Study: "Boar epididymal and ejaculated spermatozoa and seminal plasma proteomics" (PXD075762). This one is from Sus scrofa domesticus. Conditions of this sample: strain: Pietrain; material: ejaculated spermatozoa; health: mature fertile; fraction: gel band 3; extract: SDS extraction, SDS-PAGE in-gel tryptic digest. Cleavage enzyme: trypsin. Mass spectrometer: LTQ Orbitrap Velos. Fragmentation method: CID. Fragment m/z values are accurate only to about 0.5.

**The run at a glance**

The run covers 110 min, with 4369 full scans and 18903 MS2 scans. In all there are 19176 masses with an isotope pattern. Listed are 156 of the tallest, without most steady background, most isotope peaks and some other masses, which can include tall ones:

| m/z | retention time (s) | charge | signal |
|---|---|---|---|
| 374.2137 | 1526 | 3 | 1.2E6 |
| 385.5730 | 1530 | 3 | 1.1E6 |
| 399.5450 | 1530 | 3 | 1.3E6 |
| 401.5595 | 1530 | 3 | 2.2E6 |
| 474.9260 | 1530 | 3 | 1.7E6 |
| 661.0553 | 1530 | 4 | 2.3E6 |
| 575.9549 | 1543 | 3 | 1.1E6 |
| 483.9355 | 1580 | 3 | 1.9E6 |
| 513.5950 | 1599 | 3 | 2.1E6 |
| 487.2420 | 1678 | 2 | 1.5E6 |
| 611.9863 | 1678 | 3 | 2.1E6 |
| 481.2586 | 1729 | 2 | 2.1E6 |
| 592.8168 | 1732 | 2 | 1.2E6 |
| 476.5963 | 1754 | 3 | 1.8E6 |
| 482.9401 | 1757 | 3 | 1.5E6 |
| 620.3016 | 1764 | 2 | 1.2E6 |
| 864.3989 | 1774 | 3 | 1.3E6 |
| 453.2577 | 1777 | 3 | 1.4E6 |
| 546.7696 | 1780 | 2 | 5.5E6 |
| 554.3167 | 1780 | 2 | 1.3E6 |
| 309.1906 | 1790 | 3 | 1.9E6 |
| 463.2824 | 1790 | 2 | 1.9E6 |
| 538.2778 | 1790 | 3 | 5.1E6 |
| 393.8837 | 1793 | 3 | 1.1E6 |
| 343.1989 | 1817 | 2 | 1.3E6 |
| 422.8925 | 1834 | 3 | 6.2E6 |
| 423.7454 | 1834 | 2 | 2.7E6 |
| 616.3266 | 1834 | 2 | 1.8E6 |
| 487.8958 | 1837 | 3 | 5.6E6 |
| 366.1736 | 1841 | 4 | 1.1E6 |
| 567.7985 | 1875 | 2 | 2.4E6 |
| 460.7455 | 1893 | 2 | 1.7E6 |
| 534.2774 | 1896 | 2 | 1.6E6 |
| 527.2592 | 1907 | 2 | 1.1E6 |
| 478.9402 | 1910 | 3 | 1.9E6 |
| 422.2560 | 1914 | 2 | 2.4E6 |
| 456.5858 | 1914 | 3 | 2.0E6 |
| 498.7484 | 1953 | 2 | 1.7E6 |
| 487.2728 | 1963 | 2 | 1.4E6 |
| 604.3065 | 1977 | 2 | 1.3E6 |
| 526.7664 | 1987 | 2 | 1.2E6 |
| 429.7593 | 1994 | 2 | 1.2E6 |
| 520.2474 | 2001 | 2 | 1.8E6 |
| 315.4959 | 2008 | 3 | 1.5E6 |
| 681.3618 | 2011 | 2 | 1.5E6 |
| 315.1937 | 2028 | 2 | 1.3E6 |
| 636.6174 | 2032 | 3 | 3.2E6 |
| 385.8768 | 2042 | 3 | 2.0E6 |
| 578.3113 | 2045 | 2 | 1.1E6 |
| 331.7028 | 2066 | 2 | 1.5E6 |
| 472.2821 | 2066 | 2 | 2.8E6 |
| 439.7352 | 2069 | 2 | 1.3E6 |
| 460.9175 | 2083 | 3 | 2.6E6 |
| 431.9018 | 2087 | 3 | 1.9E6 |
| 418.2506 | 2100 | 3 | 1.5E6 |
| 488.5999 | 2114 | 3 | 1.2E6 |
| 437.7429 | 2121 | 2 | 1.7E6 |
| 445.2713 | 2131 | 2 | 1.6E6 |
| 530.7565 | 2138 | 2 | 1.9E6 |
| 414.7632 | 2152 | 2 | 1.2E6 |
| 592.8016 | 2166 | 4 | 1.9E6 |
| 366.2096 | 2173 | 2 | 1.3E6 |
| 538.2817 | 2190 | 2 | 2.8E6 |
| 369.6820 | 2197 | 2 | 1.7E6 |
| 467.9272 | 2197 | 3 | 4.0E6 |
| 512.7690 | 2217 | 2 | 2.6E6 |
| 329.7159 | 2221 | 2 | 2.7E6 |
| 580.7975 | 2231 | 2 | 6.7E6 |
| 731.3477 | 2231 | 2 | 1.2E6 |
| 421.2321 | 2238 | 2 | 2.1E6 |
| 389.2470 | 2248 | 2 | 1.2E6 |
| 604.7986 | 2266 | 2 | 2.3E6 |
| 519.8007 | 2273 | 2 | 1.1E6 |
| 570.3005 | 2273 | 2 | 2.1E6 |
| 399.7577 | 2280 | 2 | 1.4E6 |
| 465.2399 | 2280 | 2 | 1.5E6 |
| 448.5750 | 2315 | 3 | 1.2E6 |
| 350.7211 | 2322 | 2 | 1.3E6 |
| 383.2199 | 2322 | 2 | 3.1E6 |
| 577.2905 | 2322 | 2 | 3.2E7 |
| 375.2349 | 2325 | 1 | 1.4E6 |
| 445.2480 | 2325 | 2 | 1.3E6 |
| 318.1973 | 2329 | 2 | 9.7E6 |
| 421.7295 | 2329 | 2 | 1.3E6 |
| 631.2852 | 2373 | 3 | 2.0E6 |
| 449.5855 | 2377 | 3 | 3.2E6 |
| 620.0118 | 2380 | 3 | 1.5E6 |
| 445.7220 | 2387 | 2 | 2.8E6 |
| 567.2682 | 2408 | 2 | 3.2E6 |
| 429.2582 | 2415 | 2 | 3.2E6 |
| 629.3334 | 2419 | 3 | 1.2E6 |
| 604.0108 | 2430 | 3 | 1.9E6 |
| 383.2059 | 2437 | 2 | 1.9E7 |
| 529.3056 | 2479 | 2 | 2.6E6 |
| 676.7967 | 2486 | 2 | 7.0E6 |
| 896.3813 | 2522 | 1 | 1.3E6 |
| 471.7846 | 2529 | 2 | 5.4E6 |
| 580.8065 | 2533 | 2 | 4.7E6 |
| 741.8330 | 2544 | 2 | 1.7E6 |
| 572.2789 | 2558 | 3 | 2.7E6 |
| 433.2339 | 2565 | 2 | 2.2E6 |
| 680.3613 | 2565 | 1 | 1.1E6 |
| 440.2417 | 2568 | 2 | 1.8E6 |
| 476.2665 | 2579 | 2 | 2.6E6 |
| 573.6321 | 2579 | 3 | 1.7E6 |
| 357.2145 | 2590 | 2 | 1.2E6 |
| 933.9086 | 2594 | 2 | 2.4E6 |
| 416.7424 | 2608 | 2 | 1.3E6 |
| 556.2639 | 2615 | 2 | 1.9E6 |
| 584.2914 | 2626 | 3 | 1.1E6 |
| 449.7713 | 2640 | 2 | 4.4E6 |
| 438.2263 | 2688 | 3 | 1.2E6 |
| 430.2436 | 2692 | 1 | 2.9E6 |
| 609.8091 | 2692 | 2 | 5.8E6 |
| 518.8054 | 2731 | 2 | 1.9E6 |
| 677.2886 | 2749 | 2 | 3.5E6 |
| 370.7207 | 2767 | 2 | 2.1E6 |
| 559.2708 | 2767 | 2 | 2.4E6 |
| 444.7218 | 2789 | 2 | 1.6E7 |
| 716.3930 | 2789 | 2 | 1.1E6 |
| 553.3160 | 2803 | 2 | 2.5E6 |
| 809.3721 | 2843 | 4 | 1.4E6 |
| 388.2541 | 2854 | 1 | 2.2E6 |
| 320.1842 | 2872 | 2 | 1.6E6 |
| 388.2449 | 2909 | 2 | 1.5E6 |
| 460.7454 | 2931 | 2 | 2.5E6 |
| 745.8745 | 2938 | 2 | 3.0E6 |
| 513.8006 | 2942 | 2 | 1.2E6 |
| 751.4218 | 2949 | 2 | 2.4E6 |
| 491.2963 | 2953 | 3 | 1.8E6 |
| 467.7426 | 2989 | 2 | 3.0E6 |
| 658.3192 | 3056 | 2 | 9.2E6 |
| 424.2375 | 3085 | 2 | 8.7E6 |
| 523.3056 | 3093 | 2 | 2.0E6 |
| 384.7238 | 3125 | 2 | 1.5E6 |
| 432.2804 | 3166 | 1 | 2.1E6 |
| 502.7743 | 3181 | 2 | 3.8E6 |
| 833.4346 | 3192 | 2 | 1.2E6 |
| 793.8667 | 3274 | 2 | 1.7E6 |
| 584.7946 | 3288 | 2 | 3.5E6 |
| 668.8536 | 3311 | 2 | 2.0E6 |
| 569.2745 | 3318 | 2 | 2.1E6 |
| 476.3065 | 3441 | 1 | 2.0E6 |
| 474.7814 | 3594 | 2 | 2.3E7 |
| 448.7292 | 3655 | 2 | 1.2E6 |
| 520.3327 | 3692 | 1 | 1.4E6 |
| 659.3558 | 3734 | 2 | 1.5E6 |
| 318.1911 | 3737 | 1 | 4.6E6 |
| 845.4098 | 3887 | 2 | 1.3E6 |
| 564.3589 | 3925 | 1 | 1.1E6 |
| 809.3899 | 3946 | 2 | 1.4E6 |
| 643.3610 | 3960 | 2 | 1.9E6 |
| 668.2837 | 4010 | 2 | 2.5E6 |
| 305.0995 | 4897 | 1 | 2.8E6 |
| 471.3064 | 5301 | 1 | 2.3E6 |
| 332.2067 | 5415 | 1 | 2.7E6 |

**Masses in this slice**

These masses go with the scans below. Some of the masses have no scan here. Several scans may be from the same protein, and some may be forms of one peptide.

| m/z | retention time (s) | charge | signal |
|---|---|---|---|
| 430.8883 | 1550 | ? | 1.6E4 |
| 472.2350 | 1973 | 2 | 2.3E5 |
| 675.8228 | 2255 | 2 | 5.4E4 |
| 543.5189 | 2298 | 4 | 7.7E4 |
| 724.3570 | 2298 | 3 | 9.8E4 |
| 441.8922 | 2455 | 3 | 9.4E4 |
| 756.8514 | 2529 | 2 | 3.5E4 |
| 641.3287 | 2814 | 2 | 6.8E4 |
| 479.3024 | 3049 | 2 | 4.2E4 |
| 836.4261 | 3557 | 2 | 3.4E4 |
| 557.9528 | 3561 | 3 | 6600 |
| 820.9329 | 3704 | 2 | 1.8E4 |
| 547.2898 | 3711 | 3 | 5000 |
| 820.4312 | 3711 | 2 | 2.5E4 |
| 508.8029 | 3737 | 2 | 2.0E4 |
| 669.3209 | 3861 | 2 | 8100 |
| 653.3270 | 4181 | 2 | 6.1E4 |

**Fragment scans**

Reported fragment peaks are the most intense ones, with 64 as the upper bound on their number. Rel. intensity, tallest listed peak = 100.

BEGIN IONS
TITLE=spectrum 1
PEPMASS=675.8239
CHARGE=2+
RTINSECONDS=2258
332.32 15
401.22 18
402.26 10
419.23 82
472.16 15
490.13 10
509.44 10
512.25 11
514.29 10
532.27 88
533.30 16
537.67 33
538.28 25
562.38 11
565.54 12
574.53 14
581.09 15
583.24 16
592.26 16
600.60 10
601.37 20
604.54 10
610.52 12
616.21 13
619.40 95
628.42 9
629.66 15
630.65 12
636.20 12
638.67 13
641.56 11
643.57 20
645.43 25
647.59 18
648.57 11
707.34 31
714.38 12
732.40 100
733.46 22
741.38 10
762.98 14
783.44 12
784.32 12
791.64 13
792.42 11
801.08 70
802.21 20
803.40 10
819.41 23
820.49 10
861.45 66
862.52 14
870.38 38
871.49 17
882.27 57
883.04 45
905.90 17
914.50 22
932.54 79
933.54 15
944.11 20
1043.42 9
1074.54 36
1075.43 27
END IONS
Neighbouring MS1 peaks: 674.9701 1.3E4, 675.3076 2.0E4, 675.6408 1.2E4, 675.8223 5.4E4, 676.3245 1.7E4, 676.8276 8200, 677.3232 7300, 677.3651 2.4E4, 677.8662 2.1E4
Interpretation: SDSEAESIISQGK
ID confidence: 0.99
From: Cylicin N-terminal domain-containing protein (A0A8D1BR30)
Assignments: y7 at 732.40 | b6 at 619.40 | y5 at 532.27 | y4 or b4 at 419.23 | y9 at 932.54 | y8 at 861.45 | y6 at 645.43 | b8 at 819.41 | b9-H2O or y9-H2O at 914.50 | y7 iso1 at 733.46 | b4-H2O or y4-H2O at 401.22 | y5 iso1 at 533.30 | y9 iso1 at 933.54 | b5-H2O at 472.16 | y3 at 332.32 | y8 iso1 at 862.52 | b5 at 490.13 | y5-H2O at 514.29 | b8 iso1 at 820.49 | y6-NH3 at 628.42

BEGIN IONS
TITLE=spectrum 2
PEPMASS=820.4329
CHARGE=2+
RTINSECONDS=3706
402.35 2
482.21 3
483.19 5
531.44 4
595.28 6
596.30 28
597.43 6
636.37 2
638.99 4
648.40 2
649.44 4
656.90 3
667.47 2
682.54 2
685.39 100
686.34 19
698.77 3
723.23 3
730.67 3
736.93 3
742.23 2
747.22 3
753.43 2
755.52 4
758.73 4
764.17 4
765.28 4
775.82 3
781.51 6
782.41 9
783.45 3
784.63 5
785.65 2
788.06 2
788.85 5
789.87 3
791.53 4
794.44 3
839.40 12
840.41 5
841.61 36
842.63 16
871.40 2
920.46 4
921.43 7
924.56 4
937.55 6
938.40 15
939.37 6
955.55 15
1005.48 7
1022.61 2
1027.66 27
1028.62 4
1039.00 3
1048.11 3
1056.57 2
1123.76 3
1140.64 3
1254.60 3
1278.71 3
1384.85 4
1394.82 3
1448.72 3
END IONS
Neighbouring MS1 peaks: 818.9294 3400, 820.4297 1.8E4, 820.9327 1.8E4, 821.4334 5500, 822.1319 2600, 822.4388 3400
Interpretation: QQENLWGVPSVVQR
ID confidence: 0.99
From: Uncharacterized protein (A0A8D0WZD1)
Assignments: y6 at 685.39 | y8 at 841.61 | b5-NH3 at 596.30 | y9 at 1027.66 | y6 iso1 at 686.34 | y8 iso1 at 842.63 | b8 at 955.55 | b8-NH3 at 938.40 | b7-NH3 at 839.40 | b6-NH3 at 782.41 | b6-H2O at 781.51 | b5-H2O at 595.28 | b8-H2O at 937.55 | b5-NH3 iso1 at 597.43 | b8-NH3 iso1 at 939.37 | b4-NH3 at 483.19 | y7 at 784.63 | b7-NH3 iso1 at 840.41 | y9 iso1 at 1028.62 | b4-H2O at 482.21 | b6-NH3 iso1 at 783.45 | y10-NH3 at 1123.76 | b13-NH3 at 1448.72 | y10 at 1140.64 | y6-H2O at 667.47 | y7 iso1 at 785.65 | y3 at 402.35

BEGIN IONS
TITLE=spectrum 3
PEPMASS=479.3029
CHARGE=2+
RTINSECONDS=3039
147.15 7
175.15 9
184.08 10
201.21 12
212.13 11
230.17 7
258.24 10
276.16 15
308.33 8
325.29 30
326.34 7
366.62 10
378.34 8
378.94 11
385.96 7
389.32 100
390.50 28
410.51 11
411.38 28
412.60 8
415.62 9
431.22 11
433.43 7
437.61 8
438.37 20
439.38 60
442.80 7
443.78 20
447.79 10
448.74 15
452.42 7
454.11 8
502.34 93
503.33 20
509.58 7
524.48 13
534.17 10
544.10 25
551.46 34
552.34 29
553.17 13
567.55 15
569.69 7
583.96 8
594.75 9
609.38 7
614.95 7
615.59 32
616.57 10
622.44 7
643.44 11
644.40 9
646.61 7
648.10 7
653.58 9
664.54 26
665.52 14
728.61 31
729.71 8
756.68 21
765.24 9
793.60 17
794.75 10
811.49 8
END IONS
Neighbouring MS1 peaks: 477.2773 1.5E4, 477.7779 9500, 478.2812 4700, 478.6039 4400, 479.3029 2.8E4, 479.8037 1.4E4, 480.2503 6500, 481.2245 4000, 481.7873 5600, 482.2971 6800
Interpretation: QTLLILEK
ID confidence: 0.99
From: Uncharacterized protein (A0A8D0WZD1)
Assignments: y3 at 389.32 | y4 at 502.34 | b4-NH3 at 439.38 | b5-H2O at 551.46 | y5 at 615.59 | y6 at 728.61 | b3-H2O at 325.29 | y3 iso1 at 390.50 | b6-H2O at 664.54 | b4-H2O at 438.37 | y4 iso1 at 503.33 | b7-H2O at 793.60 | y2 at 276.16 | b2-H2O at 212.13 | b7-H2O iso1 at 794.75 | y2-H2O at 258.24 | y5 iso1 at 616.57 | y7²⁺ at 415.62 | y5²⁺ at 308.33 | y6 iso1 at 729.71 | y1 at 147.15 | b2 at 230.17

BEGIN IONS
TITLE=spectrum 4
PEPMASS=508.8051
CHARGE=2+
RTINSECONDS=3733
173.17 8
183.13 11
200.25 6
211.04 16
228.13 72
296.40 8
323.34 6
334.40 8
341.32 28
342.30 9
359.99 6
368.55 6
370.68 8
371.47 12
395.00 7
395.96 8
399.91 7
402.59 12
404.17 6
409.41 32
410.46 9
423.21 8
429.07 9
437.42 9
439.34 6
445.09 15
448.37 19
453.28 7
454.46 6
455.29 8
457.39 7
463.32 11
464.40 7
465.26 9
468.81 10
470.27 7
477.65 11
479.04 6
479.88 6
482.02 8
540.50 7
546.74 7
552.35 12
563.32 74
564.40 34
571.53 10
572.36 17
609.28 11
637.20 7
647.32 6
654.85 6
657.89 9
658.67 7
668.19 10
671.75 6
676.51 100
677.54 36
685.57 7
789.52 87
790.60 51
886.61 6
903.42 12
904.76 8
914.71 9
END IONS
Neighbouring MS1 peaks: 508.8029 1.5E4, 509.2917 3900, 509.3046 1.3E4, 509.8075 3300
Interpretation: LNILDTLSK
ID confidence: 0.70
Next best: none of these (0.30)
From: 26S proteasome non-ATPase regulatory subunit 2 (PSMD2, A0A8D1ARU6), if the peptide is right
Assignments: y6 at 676.51 | y7 at 789.52 | y5 at 563.32 | b2 at 228.13 | y7 iso1 at 790.60 | y6 iso1 at 677.54 | y5 iso1 at 564.40 | b3 at 341.32 | y4 at 448.37 | y8 at 903.42 | b5-NH3 at 552.35 | b3-H2O at 323.34 | a2 at 200.25 | y8-NH3 at 886.61

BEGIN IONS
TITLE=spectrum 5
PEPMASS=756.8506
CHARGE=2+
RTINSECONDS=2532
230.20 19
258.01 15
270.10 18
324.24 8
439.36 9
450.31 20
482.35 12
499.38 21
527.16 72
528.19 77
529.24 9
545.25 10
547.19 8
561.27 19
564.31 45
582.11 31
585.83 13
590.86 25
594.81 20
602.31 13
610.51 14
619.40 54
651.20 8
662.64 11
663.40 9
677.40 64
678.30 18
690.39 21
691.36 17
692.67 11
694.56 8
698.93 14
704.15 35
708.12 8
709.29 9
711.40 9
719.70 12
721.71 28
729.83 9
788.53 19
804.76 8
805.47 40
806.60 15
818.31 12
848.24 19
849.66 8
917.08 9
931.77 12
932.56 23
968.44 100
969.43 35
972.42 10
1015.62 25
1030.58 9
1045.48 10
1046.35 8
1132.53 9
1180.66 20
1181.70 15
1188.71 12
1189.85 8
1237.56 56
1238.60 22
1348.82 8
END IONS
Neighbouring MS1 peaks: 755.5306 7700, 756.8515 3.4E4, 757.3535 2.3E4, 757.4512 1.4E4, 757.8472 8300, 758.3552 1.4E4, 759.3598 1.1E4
Interpretation: QFGPDYQLNSSEK
ID confidence: 0.99
From: Uncharacterized protein (A0A8D0WZD1)
Assignments: y8 at 968.44 | b5-NH3 at 528.19 | y6 at 677.40 | y11 or b11 at 1237.56 | y11²⁺ at 619.40 | y5 at 564.31 | y7 at 805.47 | y8 iso1 at 969.43 | y10²⁺ at 590.86 | b6-H2O at 690.39 | y10 at 1180.66 | y4 at 450.31 | y6 iso1 at 678.30 | y7 iso1 at 806.60 | y10 iso1 at 1181.70 | b7-H2O at 818.31 | b5 at 545.25 | b9-H2O at 1045.48 | b5-NH3 iso1 at 529.24 | b10-H2O at 1132.53 | y5-NH3 at 547.19 | b9-H2O iso1 at 1046.35

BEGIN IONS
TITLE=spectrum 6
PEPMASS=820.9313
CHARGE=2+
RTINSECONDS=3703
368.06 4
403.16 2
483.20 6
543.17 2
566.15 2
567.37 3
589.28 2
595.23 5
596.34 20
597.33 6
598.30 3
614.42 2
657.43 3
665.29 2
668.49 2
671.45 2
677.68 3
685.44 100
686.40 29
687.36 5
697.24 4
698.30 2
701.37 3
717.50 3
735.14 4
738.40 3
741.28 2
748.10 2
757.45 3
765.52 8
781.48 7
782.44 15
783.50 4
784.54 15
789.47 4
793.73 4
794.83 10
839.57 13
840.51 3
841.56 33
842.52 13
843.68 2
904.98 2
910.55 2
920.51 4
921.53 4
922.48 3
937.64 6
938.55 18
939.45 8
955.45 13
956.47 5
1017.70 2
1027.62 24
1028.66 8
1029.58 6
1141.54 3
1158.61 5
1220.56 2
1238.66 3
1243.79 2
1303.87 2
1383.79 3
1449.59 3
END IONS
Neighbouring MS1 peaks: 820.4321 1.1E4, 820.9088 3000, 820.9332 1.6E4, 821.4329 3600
Interpretation: QQENLWGVPSVVQR selected as M+1
ID confidence: 0.85
Next best: none of these (0.15)
From: Uncharacterized protein (A0A8D0WZD1)
Assignments: y6 at 685.44 | y8 at 841.56 | y6 iso1 at 686.40 | y9 at 1027.62 | b5-NH3 at 596.34 | b8-NH3 at 938.55 | b6-NH3 at 782.44 | y7 at 784.54 | y8 iso1 at 842.52 | b8 at 955.45 | y9 iso1 at 1028.66 | b8-NH3 iso1 at 939.45 | b6-H2O at 781.48 | b4-NH3 at 483.20 | b5-NH3 iso1 at 597.33 | b8-H2O at 937.64 | b5-H2O at 595.23 | b8 iso1 at 956.47 | b6-NH3 iso1 at 783.50 | b11 at 1238.66 | y12 at 1383.79 | y6-NH3 at 668.49 | b11-H2O at 1220.56

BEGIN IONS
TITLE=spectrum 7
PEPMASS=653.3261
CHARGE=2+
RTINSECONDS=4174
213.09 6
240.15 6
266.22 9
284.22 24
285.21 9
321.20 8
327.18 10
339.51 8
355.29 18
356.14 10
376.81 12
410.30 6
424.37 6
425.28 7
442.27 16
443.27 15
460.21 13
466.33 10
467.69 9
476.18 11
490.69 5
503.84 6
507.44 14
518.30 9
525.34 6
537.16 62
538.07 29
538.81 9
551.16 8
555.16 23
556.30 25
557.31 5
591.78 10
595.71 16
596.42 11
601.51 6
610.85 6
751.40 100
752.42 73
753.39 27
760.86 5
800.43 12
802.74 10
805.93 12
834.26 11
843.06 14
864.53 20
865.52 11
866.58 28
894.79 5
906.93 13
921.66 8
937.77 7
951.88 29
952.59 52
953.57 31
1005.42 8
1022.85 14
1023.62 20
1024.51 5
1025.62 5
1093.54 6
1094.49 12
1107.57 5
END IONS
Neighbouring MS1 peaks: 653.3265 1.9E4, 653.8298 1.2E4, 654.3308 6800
Interpretation: DPAASLPFWSSK
ID confidence: 0.99
From: Uncharacterized protein (A0A8D0WZD1)
Assignments: y6 at 751.40 | b3 at 284.22 | y7 at 864.53 | b4 at 355.29 | b5 at 442.27 | y9 at 1022.85 | y4 at 507.44 | y7 iso1 at 865.52 | a4 at 327.18 | b3-H2O at 266.22 | y3 at 321.20 | b5-NH3 at 425.28 | y10 at 1093.54 | b5-H2O at 424.37 | b2 at 213.09

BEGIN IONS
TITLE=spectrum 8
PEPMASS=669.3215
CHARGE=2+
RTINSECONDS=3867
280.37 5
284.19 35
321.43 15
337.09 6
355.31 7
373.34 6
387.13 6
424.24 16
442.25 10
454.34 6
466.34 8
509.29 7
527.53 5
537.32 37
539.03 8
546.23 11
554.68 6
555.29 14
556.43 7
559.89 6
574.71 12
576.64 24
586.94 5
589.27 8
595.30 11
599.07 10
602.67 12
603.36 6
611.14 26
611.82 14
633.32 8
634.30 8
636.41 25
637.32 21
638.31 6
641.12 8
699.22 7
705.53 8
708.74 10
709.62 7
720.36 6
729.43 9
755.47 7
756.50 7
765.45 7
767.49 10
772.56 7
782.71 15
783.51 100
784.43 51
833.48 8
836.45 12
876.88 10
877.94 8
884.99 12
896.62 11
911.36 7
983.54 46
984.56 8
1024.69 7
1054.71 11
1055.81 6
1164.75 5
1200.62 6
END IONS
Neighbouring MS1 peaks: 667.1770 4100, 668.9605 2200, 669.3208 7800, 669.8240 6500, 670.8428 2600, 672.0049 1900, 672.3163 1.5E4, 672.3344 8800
Against scan 7, this peptide measures about 31.99 Da heavier. The peaks in common include that scan's b3, b4, b5 and y3. Moved by the same mass: that scan's y6 to 783.51, y7 to 896.62, y9 to 1054.71.
Interpretation: DPAASLPFW[Dioxidation]SSK
ID confidence: 0.90
From: Uncharacterized protein (A0A8D0WZD1)
Assignments: y6 at 783.51 | y6 iso1 at 784.43 | y8 at 983.54 | b6-H2O at 537.32 | b3 at 284.19 | b5-H2O at 424.24 | y3 at 321.43 | b6 at 555.29 | y11²⁺ at 611.82 | y9 at 1054.71 | y7 at 896.62 | b5 at 442.25 | y8 iso1 at 984.56 | b7-H2O at 634.30 | b4 at 355.31 | y6-H2O at 765.45 | y9 iso1 at 1055.81

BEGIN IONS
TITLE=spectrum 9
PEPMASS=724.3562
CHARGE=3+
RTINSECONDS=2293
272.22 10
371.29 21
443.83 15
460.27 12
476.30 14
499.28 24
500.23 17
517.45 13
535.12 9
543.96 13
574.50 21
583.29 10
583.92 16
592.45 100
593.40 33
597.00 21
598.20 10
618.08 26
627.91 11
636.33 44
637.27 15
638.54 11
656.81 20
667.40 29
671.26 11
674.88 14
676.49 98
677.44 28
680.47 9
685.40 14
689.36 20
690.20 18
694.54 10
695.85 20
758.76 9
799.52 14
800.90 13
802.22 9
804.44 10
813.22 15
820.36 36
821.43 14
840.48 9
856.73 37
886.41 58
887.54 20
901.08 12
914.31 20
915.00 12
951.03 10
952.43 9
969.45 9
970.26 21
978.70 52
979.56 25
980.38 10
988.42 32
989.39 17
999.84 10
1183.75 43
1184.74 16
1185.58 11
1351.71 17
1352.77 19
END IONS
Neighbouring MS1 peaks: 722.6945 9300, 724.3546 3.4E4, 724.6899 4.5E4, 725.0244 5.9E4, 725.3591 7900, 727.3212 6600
Interpretation: SKEDSC[Carbamidomethyl]LPAPSISYHQVPR
ID confidence: 0.99
From: Uncharacterized protein (A0A8D0WZD1)
Assignments: y10²⁺ at 592.45 | y12²⁺ at 676.49 | y7 at 886.41 | y17²⁺ at 978.70 | y5 at 636.33 | y10 at 1183.75 | y15²⁺ at 856.73 | b7 at 820.36 | b9 at 988.42 | y4 at 499.28 | y3 at 371.29 | y7 iso1 at 887.54 | y12 at 1351.71 | b9 iso1 at 989.39 | y10 iso1 at 1184.74 | y7²⁺ at 443.83 | y5 iso1 at 637.27 | y14²⁺ at 813.22 | b7 iso1 at 821.43 | y6 at 799.52 | y9²⁺ at 543.96 | b16²⁺ at 901.08 | b4 at 460.27 | y11²⁺ at 627.91 | y2 at 272.22

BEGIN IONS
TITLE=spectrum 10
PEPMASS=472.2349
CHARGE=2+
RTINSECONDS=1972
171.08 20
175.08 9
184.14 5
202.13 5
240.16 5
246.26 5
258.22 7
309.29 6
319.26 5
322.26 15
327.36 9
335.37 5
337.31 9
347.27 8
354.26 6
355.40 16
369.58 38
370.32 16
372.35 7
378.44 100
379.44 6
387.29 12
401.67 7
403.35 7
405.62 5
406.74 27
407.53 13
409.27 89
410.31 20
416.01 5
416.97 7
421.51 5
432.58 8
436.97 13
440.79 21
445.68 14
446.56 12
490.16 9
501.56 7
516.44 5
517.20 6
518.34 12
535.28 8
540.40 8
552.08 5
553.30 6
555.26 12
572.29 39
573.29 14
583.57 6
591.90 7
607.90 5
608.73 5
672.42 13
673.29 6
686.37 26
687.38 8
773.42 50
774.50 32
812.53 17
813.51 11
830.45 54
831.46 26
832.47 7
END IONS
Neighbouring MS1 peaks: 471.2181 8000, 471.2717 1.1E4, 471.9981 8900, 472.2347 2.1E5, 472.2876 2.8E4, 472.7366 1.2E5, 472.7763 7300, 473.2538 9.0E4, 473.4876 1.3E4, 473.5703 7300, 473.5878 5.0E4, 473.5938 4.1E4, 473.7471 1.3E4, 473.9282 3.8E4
Interpretation: IGSNYSFR
ID confidence: 0.99
From: Sulfide:quinone oxidoreductase, mitochondrial (SQOR, F1SN58)
Assignments: y6-H2O²⁺ at 378.44 | y3 at 409.27 | y7 at 830.45 | y6 at 773.42 | y4 at 572.29 | y6 iso1 at 774.50 | y5 at 686.37 | y7 iso1 at 831.46 | b2 at 171.08 | y3 iso1 at 410.31 | y2 at 322.26 | y4 iso1 at 573.29 | b5-NH3 at 518.34 | y4-NH3 at 555.26 | y6²⁺ at 387.29 | y1 at 175.08 | y5 iso1 at 687.38 | b5 at 535.28 | b4 at 372.35 | b3 at 258.22 | b4-H2O at 354.26 | b5-H2O at 517.20 | b3-H2O at 240.16

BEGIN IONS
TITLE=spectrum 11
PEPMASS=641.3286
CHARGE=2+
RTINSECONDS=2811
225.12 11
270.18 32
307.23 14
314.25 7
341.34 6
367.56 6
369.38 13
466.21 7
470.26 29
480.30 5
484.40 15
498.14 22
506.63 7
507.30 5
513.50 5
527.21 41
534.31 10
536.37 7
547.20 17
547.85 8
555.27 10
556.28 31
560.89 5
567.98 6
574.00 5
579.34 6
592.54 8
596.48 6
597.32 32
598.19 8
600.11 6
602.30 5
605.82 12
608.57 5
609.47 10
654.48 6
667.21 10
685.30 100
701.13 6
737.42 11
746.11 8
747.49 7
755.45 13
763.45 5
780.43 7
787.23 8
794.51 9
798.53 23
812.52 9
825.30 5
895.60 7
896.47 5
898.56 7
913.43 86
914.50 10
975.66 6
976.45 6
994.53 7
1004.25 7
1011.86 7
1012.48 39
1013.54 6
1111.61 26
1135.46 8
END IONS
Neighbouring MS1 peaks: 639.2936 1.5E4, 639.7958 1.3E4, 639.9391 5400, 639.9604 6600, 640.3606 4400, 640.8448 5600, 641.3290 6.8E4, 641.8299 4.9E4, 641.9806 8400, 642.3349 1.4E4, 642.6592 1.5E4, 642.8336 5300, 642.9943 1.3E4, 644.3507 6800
Interpretation: AVVVDLGTGYC[Carbamidomethyl]K
ID confidence: 0.99
From: Actin-like protein 7A (ACTL7A, A0A8D1FNL3)
Assignments: y6 at 685.30 | y8 at 913.43 | y4 at 527.21 | y9 at 1012.48 | b3 at 270.18 | b6 at 597.32 | y10²⁺ at 556.28 | y3 at 470.26 | y10 at 1111.61 | y7 at 798.53 | b5 at 484.40 | y2 at 307.23 | b8 at 755.45 | b4 at 369.38 | y11²⁺ at 605.82 | b8-H2O at 737.42 | y6-H2O at 667.21 | y8 iso1 at 914.50 | b9-H2O at 794.51 | b9 at 812.52 | b6 iso1 at 598.19 | b11 at 1135.46 | y7-H2O at 780.43 | y9-H2O at 994.53 | b5-H2O at 466.21 | y9 iso1 at 1013.54 | b7 at 654.48 | b10 at 975.66 | b6-H2O at 579.34 | a4 at 341.34

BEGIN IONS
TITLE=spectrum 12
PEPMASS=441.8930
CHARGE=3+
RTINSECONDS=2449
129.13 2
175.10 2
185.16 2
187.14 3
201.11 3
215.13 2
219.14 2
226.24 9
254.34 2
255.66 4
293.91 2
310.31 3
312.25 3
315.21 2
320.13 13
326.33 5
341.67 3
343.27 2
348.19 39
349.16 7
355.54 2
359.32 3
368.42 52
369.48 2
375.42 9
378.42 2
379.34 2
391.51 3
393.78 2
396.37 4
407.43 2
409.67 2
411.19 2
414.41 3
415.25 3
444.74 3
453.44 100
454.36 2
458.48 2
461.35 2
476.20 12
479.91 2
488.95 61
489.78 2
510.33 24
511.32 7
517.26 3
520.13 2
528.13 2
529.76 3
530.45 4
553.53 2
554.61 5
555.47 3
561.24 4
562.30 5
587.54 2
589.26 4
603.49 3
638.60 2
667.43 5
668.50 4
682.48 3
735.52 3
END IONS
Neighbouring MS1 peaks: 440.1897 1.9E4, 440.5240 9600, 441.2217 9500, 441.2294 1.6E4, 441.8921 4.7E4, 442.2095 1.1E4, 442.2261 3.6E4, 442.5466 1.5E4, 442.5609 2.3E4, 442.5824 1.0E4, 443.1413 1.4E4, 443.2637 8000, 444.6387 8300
Interpretation: C[Pyro-carbamidomethyl]GFAGLPKPTHR
ID confidence: 0.75
Next best: none of these (0.25)
From: Actin-like protein 7A (ACTL7A, A0A8D1FNL3), if the peptide is right
Assignments: y8²⁺ at 453.44 | y9²⁺ at 488.95 | y6²⁺ at 368.42 | b3 at 348.19 | y4 at 510.33 | a3 at 320.13 | b5 at 476.20 | y10³⁺ at 375.42 | y4 iso1 at 511.32 | b6 at 589.26 | y6 at 735.52 | b2 at 201.11 | y2 at 312.25 | y1 at 175.10

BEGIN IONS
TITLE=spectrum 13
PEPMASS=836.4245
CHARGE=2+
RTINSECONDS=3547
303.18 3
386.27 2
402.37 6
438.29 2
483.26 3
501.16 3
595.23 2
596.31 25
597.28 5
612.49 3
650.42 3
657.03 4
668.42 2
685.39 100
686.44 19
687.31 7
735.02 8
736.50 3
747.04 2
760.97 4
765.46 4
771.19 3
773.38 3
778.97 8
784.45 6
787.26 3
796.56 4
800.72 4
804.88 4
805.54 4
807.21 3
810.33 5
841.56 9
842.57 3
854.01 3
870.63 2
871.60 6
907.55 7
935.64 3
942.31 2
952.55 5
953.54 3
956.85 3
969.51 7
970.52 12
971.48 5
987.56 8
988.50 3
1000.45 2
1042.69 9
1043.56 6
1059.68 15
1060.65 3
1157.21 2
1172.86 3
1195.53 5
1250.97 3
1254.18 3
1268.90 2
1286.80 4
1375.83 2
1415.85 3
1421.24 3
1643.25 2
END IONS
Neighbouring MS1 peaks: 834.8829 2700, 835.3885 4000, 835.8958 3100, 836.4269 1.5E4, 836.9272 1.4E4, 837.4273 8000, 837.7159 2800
Compared with scan 2, the neutral mass is about 31.98 Da heavier. Recurring here: scan 2's y3, y6, y7 and y8. Shifted by that mass: scan 2's b8 to 987.56, y9 to 1059.68, y10 to 1172.86.
Interpretation: QQENLW[Dioxidation]GVPSVVQR
ID confidence: 0.90
From: Uncharacterized protein (A0A8D0WZD1)
Assignments: y6 at 685.39 | b5-NH3 at 596.31 | y6 iso1 at 686.44 | y9 at 1059.68 | b8-NH3 at 970.52 | y9-NH3 at 1042.69 | y8 at 841.56 | b8 at 987.56 | b8-H2O at 969.51 | y7 at 784.45 | y9-NH3 iso1 at 1043.56 | y3 at 402.37 | b5-NH3 iso1 at 597.28 | b8-NH3 iso1 at 971.48 | y11 at 1286.80 | b8 iso1 at 988.50 | y9 iso1 at 1060.65 | y2 at 303.18 | y10 at 1172.86 | b4-NH3 at 483.26 | y8 iso1 at 842.57 | y12 at 1415.85 | y6-NH3 at 668.42 | b3 at 386.27

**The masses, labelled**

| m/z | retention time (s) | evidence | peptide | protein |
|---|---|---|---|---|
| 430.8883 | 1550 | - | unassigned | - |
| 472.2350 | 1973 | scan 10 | IGSNYSFR | SQOR |
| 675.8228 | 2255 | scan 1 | SDSEAESIISQGK | Cylicin N-terminal domain-containing protein (A0A8D1BR30) |
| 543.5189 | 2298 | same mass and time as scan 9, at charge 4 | SKEDSC[Carbamidomethyl]LPAPSISYHQVPR | Uncharacterized protein (A0A8D0WZD1) |
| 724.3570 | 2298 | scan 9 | SKEDSC[Carbamidomethyl]LPAPSISYHQVPR | Uncharacterized protein (A0A8D0WZD1) |
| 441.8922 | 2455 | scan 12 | C[Pyro-carbamidomethyl]GFAGLPKPTHR (uncertain) | ACTL7A, if the peptide is right |
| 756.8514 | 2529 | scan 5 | QFGPDYQLNSSEK | Uncharacterized protein (A0A8D0WZD1) |
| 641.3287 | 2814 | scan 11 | AVVVDLGTGYC[Carbamidomethyl]K | ACTL7A |
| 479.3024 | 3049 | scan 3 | QTLLILEK | Uncharacterized protein (A0A8D0WZD1) |
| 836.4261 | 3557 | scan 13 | QQENLW[Dioxidation]GVPSVVQR | Uncharacterized protein (A0A8D0WZD1) |
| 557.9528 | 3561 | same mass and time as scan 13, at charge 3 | QQENLW[Dioxidation]GVPSVVQR | Uncharacterized protein (A0A8D0WZD1) |
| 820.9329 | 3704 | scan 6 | QQENLWGVPSVVQR selected as M+1 | Uncharacterized protein (A0A8D0WZD1) |
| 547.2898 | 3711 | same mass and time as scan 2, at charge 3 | QQENLWGVPSVVQR | Uncharacterized protein (A0A8D0WZD1) |
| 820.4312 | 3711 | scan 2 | QQENLWGVPSVVQR | Uncharacterized protein (A0A8D0WZD1) |
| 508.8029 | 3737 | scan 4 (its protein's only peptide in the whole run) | LNILDTLSK (uncertain) | PSMD2, if the peptide is right (rests on one peptide) |
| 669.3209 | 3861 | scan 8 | DPAASLPFW[Dioxidation]SSK | Uncharacterized protein (A0A8D0WZD1) |
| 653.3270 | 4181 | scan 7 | DPAASLPFWSSK | Uncharacterized protein (A0A8D0WZD1) |

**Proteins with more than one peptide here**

- Scans 2, 3, 5, 6, 7, 8, 9 and 13: 5 peptides of Uncharacterized protein (A0A8D0WZD1). These scans cover residues 491-503, 513-524, 681-713 and 916-923 of its 1587 residues.